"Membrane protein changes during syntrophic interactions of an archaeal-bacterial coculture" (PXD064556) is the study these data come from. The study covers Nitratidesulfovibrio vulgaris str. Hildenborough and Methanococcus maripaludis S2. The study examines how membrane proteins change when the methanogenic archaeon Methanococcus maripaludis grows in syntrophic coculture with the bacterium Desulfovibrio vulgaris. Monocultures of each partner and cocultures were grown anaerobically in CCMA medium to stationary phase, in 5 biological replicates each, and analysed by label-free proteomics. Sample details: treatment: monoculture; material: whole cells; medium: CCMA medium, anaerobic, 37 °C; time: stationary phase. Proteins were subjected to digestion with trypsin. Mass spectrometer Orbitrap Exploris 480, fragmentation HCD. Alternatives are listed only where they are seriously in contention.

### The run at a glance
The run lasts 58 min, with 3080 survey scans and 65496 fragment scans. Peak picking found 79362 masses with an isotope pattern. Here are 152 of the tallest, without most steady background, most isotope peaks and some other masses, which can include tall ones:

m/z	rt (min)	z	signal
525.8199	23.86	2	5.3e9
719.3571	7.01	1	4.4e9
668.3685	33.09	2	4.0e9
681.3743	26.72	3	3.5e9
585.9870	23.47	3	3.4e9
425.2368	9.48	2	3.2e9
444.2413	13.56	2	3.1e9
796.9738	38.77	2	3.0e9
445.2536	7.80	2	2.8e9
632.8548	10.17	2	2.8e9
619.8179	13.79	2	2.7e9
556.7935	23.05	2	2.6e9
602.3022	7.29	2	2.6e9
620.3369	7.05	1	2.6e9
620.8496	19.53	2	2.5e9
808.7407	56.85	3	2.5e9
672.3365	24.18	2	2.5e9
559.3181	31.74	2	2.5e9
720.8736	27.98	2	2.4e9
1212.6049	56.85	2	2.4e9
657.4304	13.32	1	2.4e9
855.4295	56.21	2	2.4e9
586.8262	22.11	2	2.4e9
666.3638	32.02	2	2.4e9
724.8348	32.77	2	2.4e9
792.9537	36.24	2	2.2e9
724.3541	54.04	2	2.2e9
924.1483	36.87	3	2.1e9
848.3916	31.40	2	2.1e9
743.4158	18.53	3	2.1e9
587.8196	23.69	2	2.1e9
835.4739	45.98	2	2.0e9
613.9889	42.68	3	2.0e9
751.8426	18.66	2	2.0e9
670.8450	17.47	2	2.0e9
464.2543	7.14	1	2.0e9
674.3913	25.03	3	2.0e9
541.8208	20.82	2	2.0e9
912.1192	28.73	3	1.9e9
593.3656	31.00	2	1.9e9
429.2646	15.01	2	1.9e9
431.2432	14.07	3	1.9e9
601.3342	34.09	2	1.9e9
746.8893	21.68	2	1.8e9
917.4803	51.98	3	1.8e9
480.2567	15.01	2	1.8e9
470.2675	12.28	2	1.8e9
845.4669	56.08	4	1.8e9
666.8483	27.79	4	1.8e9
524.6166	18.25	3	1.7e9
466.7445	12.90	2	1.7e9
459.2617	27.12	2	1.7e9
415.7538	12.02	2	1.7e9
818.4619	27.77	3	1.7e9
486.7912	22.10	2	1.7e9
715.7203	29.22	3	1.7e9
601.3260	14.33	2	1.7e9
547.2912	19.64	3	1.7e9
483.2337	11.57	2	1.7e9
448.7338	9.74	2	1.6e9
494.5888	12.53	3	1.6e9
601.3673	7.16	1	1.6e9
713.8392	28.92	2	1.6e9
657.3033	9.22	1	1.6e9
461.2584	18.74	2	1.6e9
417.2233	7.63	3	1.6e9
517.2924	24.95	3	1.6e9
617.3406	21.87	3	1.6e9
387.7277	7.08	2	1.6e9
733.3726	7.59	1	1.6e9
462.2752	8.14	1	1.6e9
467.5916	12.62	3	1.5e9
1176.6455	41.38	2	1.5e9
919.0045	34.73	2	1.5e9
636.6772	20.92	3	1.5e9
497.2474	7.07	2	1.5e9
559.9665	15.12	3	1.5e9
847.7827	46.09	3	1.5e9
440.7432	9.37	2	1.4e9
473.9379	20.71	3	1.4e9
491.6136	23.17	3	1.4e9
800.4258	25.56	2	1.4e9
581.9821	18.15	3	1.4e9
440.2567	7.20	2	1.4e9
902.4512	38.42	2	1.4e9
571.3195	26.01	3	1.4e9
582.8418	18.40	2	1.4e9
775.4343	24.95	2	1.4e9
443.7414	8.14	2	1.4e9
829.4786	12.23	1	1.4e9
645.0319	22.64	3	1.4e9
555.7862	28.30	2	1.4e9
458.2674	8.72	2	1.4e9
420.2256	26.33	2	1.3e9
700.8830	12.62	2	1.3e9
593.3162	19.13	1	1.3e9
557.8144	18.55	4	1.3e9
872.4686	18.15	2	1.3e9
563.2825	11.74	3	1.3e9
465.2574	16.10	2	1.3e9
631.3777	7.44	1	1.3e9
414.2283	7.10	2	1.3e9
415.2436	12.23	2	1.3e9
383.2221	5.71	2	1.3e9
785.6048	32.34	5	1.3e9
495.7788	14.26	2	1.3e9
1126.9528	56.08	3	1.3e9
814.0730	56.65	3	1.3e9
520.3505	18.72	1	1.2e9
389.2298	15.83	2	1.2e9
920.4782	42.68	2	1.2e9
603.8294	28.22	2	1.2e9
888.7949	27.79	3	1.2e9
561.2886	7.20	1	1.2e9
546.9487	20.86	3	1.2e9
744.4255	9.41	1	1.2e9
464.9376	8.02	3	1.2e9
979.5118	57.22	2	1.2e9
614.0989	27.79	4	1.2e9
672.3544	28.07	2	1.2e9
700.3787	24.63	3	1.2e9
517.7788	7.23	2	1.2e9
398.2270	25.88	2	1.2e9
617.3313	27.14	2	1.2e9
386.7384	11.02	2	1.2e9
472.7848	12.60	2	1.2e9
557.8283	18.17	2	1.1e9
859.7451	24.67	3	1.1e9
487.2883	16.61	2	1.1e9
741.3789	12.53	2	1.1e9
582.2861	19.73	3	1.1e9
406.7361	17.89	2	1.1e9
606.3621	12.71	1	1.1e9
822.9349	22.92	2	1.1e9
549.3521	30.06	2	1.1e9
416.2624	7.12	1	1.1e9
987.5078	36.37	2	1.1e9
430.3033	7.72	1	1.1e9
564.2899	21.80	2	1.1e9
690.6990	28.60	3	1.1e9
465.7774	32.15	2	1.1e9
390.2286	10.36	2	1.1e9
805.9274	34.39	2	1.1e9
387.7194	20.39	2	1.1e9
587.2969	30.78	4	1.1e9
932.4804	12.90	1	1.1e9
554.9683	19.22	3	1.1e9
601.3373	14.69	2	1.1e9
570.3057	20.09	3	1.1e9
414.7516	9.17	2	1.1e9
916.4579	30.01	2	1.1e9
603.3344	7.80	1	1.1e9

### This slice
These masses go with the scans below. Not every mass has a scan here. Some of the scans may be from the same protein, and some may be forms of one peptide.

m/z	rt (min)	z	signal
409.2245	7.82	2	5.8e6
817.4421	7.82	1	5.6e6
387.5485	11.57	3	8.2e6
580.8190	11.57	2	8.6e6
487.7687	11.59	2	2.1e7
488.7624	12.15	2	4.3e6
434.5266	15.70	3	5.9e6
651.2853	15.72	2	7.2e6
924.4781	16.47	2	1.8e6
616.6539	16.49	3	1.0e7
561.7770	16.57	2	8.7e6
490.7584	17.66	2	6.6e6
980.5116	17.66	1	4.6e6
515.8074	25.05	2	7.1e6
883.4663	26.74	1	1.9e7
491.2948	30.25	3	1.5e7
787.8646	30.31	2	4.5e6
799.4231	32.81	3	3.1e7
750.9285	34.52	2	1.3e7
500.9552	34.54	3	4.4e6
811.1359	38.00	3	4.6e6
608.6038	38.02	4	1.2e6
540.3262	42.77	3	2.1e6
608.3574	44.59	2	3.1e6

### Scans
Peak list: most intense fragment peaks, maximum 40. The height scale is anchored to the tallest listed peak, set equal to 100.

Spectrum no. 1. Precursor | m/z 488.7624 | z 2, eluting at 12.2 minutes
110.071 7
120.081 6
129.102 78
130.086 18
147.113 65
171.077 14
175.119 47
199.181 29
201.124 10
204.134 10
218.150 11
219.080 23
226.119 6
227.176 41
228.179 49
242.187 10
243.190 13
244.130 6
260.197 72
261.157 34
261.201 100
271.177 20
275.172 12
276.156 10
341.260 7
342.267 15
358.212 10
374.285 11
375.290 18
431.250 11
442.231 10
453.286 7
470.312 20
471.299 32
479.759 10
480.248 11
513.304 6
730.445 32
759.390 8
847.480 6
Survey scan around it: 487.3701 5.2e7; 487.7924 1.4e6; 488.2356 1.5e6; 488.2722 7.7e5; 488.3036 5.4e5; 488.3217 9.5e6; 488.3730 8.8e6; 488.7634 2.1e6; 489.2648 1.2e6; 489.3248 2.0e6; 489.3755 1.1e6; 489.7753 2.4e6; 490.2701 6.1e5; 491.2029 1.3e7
Sequences that fit:
1) KIVEDMGGK	weak
Peak annotations:
ion	m/z
y1-H2O	129.102
y1-NH3	130.086
y1	147.113
y2	204.134
b2	242.187
y3-NH3	244.130
y3	261.157
b3	341.260
prec-H2O++	479.759
prec-NH3++	480.248

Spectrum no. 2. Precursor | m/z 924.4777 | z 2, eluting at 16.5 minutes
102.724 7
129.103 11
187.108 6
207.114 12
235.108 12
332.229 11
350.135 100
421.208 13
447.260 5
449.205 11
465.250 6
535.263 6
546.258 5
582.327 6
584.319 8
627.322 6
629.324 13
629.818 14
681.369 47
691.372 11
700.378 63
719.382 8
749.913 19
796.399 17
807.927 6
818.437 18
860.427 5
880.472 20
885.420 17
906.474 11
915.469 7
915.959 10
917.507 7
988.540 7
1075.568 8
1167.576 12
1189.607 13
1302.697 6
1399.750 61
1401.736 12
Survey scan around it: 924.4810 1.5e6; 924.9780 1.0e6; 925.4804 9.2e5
Sequences that fit:
1) SFDVPINSAVHPHDGKK	very strong
Peak annotations:
ion	m/z
y1-H2O	129.103
a2	207.114
b2	235.108
y3	332.229
b3	350.135
a4	421.208
y4	447.260
b4	449.205
internal PHDGK	535.263
b5	546.258
internal PINSAV	582.327
y5	584.319
y6	681.369
y13-H2O++	691.372
y13++	700.378
y14++	749.913
y7	818.437
b8	860.427
prec-H2O++	915.469
prec-NH3++	915.959
y8	917.507
y9	988.540
y10	1075.568
b11	1167.576
y11	1189.607
y12	1302.697
y13	1399.750

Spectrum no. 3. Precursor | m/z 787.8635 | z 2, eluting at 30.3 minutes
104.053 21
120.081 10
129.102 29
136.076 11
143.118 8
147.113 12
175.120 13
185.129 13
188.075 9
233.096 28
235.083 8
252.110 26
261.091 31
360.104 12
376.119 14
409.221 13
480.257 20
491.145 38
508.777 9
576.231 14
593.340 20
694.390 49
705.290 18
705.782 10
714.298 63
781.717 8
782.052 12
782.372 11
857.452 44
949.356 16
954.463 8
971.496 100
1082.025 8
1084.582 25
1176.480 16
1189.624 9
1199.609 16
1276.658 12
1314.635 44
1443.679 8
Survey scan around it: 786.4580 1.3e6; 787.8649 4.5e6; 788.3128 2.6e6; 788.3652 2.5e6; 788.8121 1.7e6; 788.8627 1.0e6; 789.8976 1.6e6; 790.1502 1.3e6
Sequences that fit:
1) MEDDINYTLAAYR	very strong
Peak annotations:
ion	m/z
Imm-M	104.053
Imm-Y	136.076
y1	175.120
internal LA	185.129
a2	233.096
b2	261.091
internal EDD	360.104
b3	376.119
y3	409.221
y4	480.257
b4	491.145
y5	593.340
y6	694.390
y7	857.452
y8-NH3	954.463
y8	971.496
y9	1084.582
y10	1199.609
y11	1314.635
y12	1443.679

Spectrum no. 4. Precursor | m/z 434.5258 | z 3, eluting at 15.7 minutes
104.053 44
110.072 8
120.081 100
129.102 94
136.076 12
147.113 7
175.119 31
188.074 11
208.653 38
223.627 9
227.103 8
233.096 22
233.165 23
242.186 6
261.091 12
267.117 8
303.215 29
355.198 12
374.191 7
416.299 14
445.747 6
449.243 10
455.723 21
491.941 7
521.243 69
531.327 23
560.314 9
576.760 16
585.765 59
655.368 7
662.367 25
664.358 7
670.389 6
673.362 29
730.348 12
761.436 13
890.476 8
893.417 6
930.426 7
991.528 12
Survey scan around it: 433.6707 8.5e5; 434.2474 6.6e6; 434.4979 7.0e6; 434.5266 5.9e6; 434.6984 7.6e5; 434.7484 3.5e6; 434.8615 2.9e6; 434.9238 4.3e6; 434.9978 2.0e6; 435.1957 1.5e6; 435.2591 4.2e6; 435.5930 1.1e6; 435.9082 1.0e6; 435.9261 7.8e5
Sequences that fit:
1) MEMYSVDRDR	very strong
Peak annotations:
ion	m/z
Imm-M	104.053
Imm-Y	136.076
y1	175.119
y3++	223.627
a2	233.096
b2	261.091
y6++	374.191
y7++	455.723
y8++	521.243
y9-H2O++	576.760
y9++	585.765
y6-NH3	730.348
y7-NH3	893.417

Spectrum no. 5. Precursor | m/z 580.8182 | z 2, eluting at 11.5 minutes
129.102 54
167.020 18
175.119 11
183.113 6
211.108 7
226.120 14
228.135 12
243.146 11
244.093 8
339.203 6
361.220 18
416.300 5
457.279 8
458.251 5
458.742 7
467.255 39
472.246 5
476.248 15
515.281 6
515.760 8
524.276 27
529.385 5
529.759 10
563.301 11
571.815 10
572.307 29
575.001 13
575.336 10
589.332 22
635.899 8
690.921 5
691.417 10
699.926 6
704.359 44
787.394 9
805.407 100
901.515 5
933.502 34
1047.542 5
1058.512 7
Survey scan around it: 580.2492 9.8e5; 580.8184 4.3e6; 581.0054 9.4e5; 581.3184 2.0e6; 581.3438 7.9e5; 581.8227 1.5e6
Sequences that fit:
1) LNKTDIDVSR	very strong
Peak annotations:
ion	m/z
y1	175.119
b2-NH3	211.108
b2	228.135
internal NK	243.146
b3-NH3	339.203
y3	361.220
b4	457.279
y8-H2O++	458.251
y8-NH3++	458.742
y8++	467.255
y4	476.248
y9-NH3++	515.760
y9++	524.276
prec-H2O++	571.815
b5	572.307
y5	589.332
y6	704.359
y7-H2O	787.394
y7	805.407
y8	933.502
y9	1047.542

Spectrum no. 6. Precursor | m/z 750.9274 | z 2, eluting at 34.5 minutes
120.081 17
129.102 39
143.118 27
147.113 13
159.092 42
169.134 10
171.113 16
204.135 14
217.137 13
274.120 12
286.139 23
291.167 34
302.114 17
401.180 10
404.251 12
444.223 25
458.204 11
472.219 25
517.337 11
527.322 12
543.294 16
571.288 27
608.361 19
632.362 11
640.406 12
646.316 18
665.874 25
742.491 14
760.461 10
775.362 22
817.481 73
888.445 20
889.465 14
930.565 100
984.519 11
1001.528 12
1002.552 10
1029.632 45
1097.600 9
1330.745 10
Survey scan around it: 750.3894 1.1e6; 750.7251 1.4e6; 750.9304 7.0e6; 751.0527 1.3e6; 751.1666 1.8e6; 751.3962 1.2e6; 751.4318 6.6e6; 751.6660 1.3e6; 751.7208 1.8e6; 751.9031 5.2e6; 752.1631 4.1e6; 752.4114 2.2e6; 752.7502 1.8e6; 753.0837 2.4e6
Sequences that fit:
1) GIDWVIGKDIISGK	very strong
Peak annotations:
ion	m/z
y1-H2O	129.102
a2	143.118
y1	147.113
Imm-W	159.092
b2	171.113
y2	204.135
internal DW-CO	274.120
b3	286.139
y3	291.167
internal DW	302.114
internal DWV	401.180
y4	404.251
a4	444.223
b4	472.219
y5	517.337
a5	543.294
b5	571.288
y11++	608.361
y6	632.362
y12++	665.874
y7	760.461
y8	817.481
y9	930.565
b9	984.519
y10	1029.632
b10	1097.600
y12	1330.745
Likely co-fragmented peptide: IMPGIHQNGGMIIIEGDIEGR/3 at m/z 750.72, with y6 646.316, y7 775.362, y8 888.445, y9 1001.528

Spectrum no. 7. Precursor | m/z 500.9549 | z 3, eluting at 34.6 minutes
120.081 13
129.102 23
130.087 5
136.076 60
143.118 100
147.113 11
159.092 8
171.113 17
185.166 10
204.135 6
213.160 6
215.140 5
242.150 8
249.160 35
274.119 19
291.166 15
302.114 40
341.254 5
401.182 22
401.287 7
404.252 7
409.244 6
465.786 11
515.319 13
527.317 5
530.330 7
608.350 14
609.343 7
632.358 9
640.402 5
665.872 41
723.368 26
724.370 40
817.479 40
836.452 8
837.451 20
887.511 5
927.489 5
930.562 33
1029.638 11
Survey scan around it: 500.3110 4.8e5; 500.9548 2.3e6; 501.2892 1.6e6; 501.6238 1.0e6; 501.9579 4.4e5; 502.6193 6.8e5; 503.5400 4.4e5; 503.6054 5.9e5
The same neutral mass as scan 6, at another charge and at about the same time. Recurring here: scan 6's y3, y4, y6, y8, y9, y10, y11++ and y12++.
Sequences that fit:
1) GIDWVIGKDIISGK	very strong
Peak annotations:
ion	m/z
y1-H2O	129.102
y1-NH3	130.087
a2	143.118
y1	147.113
Imm-W	159.092
b2	171.113
internal VI-CO	185.166
y2	204.135
internal VI	213.160
internal DW-CO	274.119
y3	291.166
internal DW	302.114
internal DWV	401.182
y4	404.252
y8++	409.244
y9++	465.786
y10++	515.319
y11++	608.350
y6	632.358
y12++	665.872
y8	817.479
y9	930.562
y10	1029.638

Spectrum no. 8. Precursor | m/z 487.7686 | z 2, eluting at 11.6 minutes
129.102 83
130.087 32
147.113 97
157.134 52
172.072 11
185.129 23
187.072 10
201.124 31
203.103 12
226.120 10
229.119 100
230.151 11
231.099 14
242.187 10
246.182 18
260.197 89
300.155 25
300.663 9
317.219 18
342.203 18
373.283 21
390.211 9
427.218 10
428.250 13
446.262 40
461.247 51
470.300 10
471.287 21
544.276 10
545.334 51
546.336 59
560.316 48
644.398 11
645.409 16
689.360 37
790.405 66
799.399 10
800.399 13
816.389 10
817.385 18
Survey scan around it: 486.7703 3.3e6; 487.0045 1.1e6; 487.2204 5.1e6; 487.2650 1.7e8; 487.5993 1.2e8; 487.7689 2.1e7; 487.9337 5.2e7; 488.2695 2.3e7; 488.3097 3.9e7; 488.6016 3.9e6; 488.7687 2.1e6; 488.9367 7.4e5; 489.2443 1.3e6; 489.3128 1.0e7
Sequences that fit:
1) ALTEVAQSR	very strong
Peak annotations:
ion	m/z
a2	157.134
b2	185.129
internal EVA	300.155
y3	390.211
y4	461.247
y5	560.316
y6	689.360
y7	790.405

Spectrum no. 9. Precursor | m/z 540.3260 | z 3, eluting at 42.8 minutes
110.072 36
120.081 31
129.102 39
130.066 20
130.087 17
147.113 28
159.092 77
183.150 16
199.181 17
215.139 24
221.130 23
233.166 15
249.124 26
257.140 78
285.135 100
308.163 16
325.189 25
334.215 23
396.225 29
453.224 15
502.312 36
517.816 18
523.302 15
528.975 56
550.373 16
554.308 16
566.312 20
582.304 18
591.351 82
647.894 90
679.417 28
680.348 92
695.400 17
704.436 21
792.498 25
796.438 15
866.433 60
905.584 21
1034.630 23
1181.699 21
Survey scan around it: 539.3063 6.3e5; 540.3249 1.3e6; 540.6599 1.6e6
Sequences that fit:
1) NPLIFELLEKFKK	strong
Peak annotations:
ion	m/z
Imm-F	120.081
y1-H2O	129.102
y1-NH3	130.087
y1	147.113
b3-NH3	308.163
b3	325.189
y12+++	502.312
y8++	517.816
y4	550.373
y9++	591.351
y10++	647.894
y5	679.417
y11++	704.436
y6	792.498
y7	905.584
y8	1034.630
y9	1181.699

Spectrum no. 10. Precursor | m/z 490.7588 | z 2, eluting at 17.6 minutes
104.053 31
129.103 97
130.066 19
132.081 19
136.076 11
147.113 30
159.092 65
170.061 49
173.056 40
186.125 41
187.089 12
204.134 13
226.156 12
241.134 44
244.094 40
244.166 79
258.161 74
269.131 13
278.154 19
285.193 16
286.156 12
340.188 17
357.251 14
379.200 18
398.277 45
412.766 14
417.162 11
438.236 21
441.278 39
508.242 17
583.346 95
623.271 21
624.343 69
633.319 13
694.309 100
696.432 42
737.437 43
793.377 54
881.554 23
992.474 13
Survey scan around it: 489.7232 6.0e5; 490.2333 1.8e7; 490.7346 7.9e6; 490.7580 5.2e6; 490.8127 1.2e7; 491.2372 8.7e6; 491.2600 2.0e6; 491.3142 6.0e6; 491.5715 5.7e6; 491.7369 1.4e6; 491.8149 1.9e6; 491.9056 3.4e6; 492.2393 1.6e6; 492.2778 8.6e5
Sequences that fit:
1) DGAISVYAGK	very strong
Peak annotations:
ion	m/z
y1-H2O	129.103
Imm-Y	136.076
y1	147.113
b2	173.056
y2-H2O	186.125
y2	204.134
b3	244.094
y4	438.236
y6	624.343
Likely co-fragmented peptide: WVADETMK/2 at m/z 490.24, with y2 278.154, b2 286.156, y3 379.200, y4 508.242, y5 623.271, y6 694.309, y7 793.377

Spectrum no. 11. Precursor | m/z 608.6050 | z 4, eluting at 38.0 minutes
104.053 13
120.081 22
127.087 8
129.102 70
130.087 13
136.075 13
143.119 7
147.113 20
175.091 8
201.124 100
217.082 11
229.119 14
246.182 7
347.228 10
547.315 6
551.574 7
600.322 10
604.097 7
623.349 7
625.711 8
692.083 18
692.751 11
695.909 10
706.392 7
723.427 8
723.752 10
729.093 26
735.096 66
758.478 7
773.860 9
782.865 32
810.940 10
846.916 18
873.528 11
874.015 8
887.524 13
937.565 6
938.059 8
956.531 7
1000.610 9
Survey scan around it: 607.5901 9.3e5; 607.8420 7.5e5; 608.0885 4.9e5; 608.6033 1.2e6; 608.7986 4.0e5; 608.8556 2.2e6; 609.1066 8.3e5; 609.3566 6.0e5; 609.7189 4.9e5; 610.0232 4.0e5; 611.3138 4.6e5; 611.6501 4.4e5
Sequences that fit:
1) DIETVKEILKQNGFDKIITVK	strong
Peak annotations:
ion	m/z
Imm-F	120.081
y1-H2O	129.102
y1-NH3	130.087
y1	147.113
a2	201.124
b2	229.119
y2	246.182
y3	347.228
y19++++	551.574
prec-H2O++++	604.097
y11-NH3++	623.349
y18+++	692.083
y12++	695.909
b12++	706.392
y19+++	735.096
y16++	937.565
y16++ M+1	938.059

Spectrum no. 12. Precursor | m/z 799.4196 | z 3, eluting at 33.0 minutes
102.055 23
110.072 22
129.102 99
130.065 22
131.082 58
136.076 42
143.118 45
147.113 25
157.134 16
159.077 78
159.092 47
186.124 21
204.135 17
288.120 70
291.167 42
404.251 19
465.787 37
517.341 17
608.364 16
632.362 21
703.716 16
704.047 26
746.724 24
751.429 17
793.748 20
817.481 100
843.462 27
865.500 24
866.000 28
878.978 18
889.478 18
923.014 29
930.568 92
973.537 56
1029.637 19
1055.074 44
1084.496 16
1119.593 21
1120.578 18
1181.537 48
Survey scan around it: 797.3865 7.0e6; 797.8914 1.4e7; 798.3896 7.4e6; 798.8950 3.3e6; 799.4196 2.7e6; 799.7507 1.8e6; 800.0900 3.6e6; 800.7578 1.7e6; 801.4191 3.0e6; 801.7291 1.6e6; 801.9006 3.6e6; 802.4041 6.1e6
Compared with scan 7, the neutral mass is about 895.39 Da heavier. The peaks in common include scan 7's y3, y4, y6, y8, y9, y9++, y10 and y11++.
Sequences that fit:
1) SAEYTDTKGIDWVIGKDIISGK	very strong
Peak annotations:
ion	m/z
Imm-E	102.055
y1-H2O	129.102
a2	131.082
Imm-Y	136.076
y1	147.113
b2	159.077
Imm-W	159.092
y2-H2O	186.124
y2	204.135
b3	288.120
y3	291.167
y4	404.251
y9++	465.787
y5	517.341
y11++	608.364
y6	632.362
y19+++	703.716
y19+++ M+1	704.047
prec-NH3+++	793.748
y8	817.481
y16++	865.500
y16++ M+1	866.000
y17++	923.014
y9	930.568
y18++	973.537
y10	1029.637
y19++	1055.074
y20++	1119.593
b11	1181.537

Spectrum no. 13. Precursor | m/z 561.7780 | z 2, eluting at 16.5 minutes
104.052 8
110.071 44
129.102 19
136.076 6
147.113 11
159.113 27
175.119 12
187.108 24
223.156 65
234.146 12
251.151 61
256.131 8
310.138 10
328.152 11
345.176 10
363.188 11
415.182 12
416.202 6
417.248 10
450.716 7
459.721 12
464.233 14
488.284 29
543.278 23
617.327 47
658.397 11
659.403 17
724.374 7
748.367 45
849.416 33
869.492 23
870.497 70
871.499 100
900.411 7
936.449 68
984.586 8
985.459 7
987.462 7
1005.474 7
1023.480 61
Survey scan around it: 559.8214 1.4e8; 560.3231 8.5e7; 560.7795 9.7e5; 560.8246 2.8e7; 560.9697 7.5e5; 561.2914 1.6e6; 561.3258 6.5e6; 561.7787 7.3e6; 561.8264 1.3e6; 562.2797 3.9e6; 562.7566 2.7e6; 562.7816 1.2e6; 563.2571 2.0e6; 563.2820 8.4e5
Sequences that fit:
1) VSSTMEAIER	very strong
Peak annotations:
ion	m/z
Imm-M	104.052
a2	159.113
y1	175.119
b2	187.108
b3-H2O	256.131
y7-H2O++	416.202
y3	417.248
y8-H2O++	459.721
y4	488.284
y5	617.327
y6	748.367
y7	849.416
y8	936.449
y9-H2O	1005.474
y9	1023.480

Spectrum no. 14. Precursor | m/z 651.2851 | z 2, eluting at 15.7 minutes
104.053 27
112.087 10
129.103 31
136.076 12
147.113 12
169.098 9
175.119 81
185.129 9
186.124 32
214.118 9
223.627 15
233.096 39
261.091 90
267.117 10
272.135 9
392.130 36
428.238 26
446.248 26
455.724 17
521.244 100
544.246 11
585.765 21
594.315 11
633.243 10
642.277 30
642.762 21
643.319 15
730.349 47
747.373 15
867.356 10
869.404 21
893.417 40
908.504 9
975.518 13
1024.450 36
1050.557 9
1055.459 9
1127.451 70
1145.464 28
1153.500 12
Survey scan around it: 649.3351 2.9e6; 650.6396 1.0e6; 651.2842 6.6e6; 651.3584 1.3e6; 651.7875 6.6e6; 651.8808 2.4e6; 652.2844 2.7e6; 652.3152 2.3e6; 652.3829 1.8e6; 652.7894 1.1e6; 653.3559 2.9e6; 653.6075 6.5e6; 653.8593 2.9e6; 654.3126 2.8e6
Same neutral mass as scan 4, in a different charge state and at about the same time. The peaks in common include scan 4's b2, y1, y7++, y8++ and y9++.
Sequences that fit:
1) MEMYSVDRDR	very strong
Peak annotations:
ion	m/z
Imm-M	104.053
Imm-R-NH3	112.087
Imm-Y	136.076
y1	175.119
a2	233.096
b2	261.091
y2-H2O	272.135
b3	392.130
y3-H2O	428.238
y3	446.248
y7++	455.724
y8++	521.244
y4-NH3	544.246
y9++	585.765
prec-H2O++	642.277
y5-NH3	643.319
y6-NH3	730.349
y6	747.373
y7-NH3	893.417
y8-NH3	1024.450
b9	1127.451
y9-NH3	1153.500

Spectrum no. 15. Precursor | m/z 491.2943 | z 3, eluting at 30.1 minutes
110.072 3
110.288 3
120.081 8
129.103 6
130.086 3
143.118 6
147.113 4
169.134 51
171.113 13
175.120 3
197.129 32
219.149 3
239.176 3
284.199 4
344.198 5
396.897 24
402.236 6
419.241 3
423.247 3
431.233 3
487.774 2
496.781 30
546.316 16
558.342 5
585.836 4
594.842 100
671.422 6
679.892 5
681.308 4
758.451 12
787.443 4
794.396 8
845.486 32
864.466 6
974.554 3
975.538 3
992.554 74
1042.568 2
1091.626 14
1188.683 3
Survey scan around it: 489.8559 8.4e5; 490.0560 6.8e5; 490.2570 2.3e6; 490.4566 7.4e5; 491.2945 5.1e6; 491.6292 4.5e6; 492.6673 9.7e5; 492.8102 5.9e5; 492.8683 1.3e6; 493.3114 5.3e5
Sequences that fit:
1) IGIPVFSSIRPSAK	very strong
Peak annotations:
ion	m/z
Imm-F	120.081
y1-H2O	129.103
y1-NH3	130.086
a2	143.118
y1	147.113
internal PV-CO	169.134
b2	171.113
internal PV	197.129
b3	284.199
internal PVF	344.198
y11+++	396.897
y4	402.236
y8++	423.247
internal PVFS	431.233
y9-H2O++	487.774
y9++	496.781
y10++	546.316
y5	558.342
y11-H2O++	585.836
y11++	594.842
y6	671.422
y13++	679.892
y7	758.451
y8	845.486
y9	992.554
y10	1091.626
y11	1188.683

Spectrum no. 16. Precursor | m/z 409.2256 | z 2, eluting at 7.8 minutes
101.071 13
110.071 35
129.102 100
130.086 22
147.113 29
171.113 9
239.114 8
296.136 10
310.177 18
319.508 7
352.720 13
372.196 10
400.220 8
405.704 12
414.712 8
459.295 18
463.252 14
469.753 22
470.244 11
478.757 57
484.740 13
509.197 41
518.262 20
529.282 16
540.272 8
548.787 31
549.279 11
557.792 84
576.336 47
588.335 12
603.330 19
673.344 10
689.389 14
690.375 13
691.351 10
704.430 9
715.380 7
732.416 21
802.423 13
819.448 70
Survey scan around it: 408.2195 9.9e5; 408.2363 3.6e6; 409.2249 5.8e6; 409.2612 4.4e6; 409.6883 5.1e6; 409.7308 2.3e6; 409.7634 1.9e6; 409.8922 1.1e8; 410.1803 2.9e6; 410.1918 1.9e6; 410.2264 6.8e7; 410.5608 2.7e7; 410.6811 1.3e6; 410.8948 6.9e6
Sequences that fit:
1) GATEIQAK	strong
Peak annotations:
ion	m/z
a2	101.071
y1-H2O	129.102
y1-NH3	130.086
y1	147.113
y7-NH3++	372.196
prec-H2O++	400.220
y4	459.295
y5	588.335
y6	689.389

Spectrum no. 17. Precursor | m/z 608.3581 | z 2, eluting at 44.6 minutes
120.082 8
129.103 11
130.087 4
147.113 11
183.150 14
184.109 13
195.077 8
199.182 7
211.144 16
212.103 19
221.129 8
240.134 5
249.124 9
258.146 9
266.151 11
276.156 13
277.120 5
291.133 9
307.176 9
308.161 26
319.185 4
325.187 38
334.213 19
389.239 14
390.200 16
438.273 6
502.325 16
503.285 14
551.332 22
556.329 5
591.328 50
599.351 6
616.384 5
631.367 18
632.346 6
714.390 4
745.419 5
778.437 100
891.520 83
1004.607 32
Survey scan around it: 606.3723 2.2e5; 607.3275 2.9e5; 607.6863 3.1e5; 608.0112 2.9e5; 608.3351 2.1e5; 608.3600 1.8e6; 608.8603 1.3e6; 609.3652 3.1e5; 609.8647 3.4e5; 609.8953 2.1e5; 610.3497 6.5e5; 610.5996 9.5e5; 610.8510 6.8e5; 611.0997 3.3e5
Against scan 9, this peptide measures about 403.25 Da lighter. The peaks in common include scan 9's b3 and y1. Shifted by that mass: that scan's y5 to 276.156 (y2 here), y6 to 389.239 (y3 here), y7 to 502.325 (y4 here), y8 to 631.367 (y5 here), y9 to 778.437 (y6 here).
Sequences that fit:
1) NPLIFELLEK	very strong
Peak annotations:
ion	m/z
Imm-F	120.082
y1-H2O	129.103
y1-NH3	130.087
y1	147.113
internal PL-CO	183.150
a2	184.109
b2-NH3	195.077
internal PL	211.144
b2	212.103
internal FE-CO	249.124
y2-H2O	258.146
y2	276.156
internal FE	277.120
b3-H2O	307.176
b3-NH3	308.161
b3	325.187
y3	389.239
internal IFE	390.200
b4	438.273
y4	502.325
internal LIFE	503.285
y9++	551.332
prec-H2O++	599.351
y5	631.367
b6	714.390
y6	778.437
y7	891.520
y8	1004.607

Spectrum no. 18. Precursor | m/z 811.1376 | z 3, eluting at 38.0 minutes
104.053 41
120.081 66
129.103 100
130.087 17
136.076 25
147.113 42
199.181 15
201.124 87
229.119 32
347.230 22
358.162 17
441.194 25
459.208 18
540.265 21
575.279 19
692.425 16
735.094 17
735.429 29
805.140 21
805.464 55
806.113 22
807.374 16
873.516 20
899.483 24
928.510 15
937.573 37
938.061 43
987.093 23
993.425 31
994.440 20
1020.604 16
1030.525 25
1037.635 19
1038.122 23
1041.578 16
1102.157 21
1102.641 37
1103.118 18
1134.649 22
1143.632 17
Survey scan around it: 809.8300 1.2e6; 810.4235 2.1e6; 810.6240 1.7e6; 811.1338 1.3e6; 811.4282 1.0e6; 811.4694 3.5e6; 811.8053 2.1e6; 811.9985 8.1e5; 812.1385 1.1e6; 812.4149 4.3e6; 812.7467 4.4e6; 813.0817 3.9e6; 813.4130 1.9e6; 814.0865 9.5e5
The same neutral mass as scan 11, at another charge and at about the same time. Shared peaks include that scan's b2, y1, y3, y16++ and y19+++.
Sequences that fit:
1) DIETVKEILKQNGFDKIITVK	very strong
Peak annotations:
ion	m/z
Imm-F	120.081
y1-H2O	129.103
y1-NH3	130.087
y1	147.113
a2	201.124
b2	229.119
y3	347.230
b3	358.162
b4-H2O	441.194
b4	459.208
b5-H2O	540.265
y19+++	735.094
y19+++ M+1	735.429
prec-H2O+++	805.140
prec-NH3+++	805.464
y15++	873.516
b8	928.510
y16++	937.573
y17++	987.093
y9	1020.604
y18++	1037.635
b9	1041.578
y19++	1102.157
y10	1134.649
Likely co-fragmented peptide: ATLKENLEMMFEGETMANNEK/3 at m/z 810.71, with y5 575.279, y7 807.374, b8 899.483, b9 1030.525

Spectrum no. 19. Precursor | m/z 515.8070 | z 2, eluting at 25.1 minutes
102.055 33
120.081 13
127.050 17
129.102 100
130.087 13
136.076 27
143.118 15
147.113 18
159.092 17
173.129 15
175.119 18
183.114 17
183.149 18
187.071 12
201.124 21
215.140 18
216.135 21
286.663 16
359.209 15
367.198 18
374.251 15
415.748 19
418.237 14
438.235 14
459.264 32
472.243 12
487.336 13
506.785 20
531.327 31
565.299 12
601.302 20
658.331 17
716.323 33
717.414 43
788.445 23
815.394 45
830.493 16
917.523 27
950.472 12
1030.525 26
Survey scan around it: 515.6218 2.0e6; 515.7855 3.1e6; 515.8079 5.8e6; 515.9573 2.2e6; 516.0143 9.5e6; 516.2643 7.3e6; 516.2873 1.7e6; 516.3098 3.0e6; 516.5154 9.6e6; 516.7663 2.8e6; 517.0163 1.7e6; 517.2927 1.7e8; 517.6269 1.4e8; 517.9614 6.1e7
Sequences that fit:
1) ISLWIKDR	very strong
Peak annotations:
ion	m/z
Imm-W	159.092
a2	173.129
y1	175.119
b2-H2O	183.114
b2	201.124
y5++	359.209
y6++	415.748
y3	418.237
y7++	459.264
y4	531.327
y5	717.414
y6	830.493
y7	917.523
Likely co-fragmented peptide: GNFKGIEGEVSKVDYAGYK/4 at m/z 516.01, with y1 147.113, y3 367.198, y4 438.235, y5 601.302, y6 716.323, y7 815.394, y9 1030.525

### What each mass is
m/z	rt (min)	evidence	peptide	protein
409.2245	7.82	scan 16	GATEIQAK	YcaO domain-containing protein (Q6LYD5)
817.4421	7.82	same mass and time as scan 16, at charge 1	GATEIQAK	YcaO domain-containing protein (Q6LYD5)
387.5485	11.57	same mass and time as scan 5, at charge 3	LNKTDIDVSR	YcaO domain-containing protein (Q6LYD5)
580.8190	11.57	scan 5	LNKTDIDVSR	YcaO domain-containing protein (Q6LYD5)
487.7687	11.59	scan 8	ALTEVAQSR	YcaO domain-containing protein (Q6LYD5)
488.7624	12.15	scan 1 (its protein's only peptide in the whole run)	KIVEDMGGK (uncertain)	histidine kinase (Q726F6), if the peptide is right (rests on one peptide)
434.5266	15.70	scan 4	MEMYSVDRDR	YcaO domain-containing protein (Q6LYD5)
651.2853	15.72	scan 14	MEMYSVDRDR	YcaO domain-containing protein (Q6LYD5)
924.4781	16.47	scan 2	SFDVPINSAVHPHDGKK	YcaO domain-containing protein (Q6LYD5)
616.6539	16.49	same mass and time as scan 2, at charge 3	SFDVPINSAVHPHDGKK	YcaO domain-containing protein (Q6LYD5)
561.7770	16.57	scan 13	VSSTMEAIER	YcaO domain-containing protein (Q6LYD5)
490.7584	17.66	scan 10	DGAISVYAGK	YcaO domain-containing protein (Q6LYD5)
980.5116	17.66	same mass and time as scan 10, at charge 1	DGAISVYAGK	YcaO domain-containing protein (Q6LYD5)
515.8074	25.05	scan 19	ISLWIKDR	YcaO domain-containing protein (Q6LYD5)
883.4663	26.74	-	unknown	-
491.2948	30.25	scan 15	IGIPVFSSIRPSAK	YcaO domain-containing protein (Q6LYD5)
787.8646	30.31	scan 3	MEDDINYTLAAYR	YcaO domain-containing protein (Q6LYD5)
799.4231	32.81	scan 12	SAEYTDTKGIDWVIGKDIISGK	YcaO domain-containing protein (Q6LYD5)
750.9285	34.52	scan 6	GIDWVIGKDIISGK	YcaO domain-containing protein (Q6LYD5)
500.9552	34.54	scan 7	GIDWVIGKDIISGK	YcaO domain-containing protein (Q6LYD5)
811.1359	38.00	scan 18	DIETVKEILKQNGFDKIITVK	YcaO domain-containing protein (Q6LYD5)
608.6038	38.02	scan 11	DIETVKEILKQNGFDKIITVK	YcaO domain-containing protein (Q6LYD5)
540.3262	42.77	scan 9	NPLIFELLEKFKK	YcaO domain-containing protein (Q6LYD5)
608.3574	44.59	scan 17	NPLIFELLEK	YcaO domain-containing protein (Q6LYD5)

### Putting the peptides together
- Scans 2, 3, 4, 5, 6, 7, 8, 9, 10, 11, 12, 13, 14, 15, 16, 17, 18 and 19: 15 peptides of YcaO domain-containing protein (MMP1056, Q6LYD5). These scans cover residues 1-13, 45-86, 119-157, 209-221, 272-280, 335-365 and 371-388 of its 400 residues.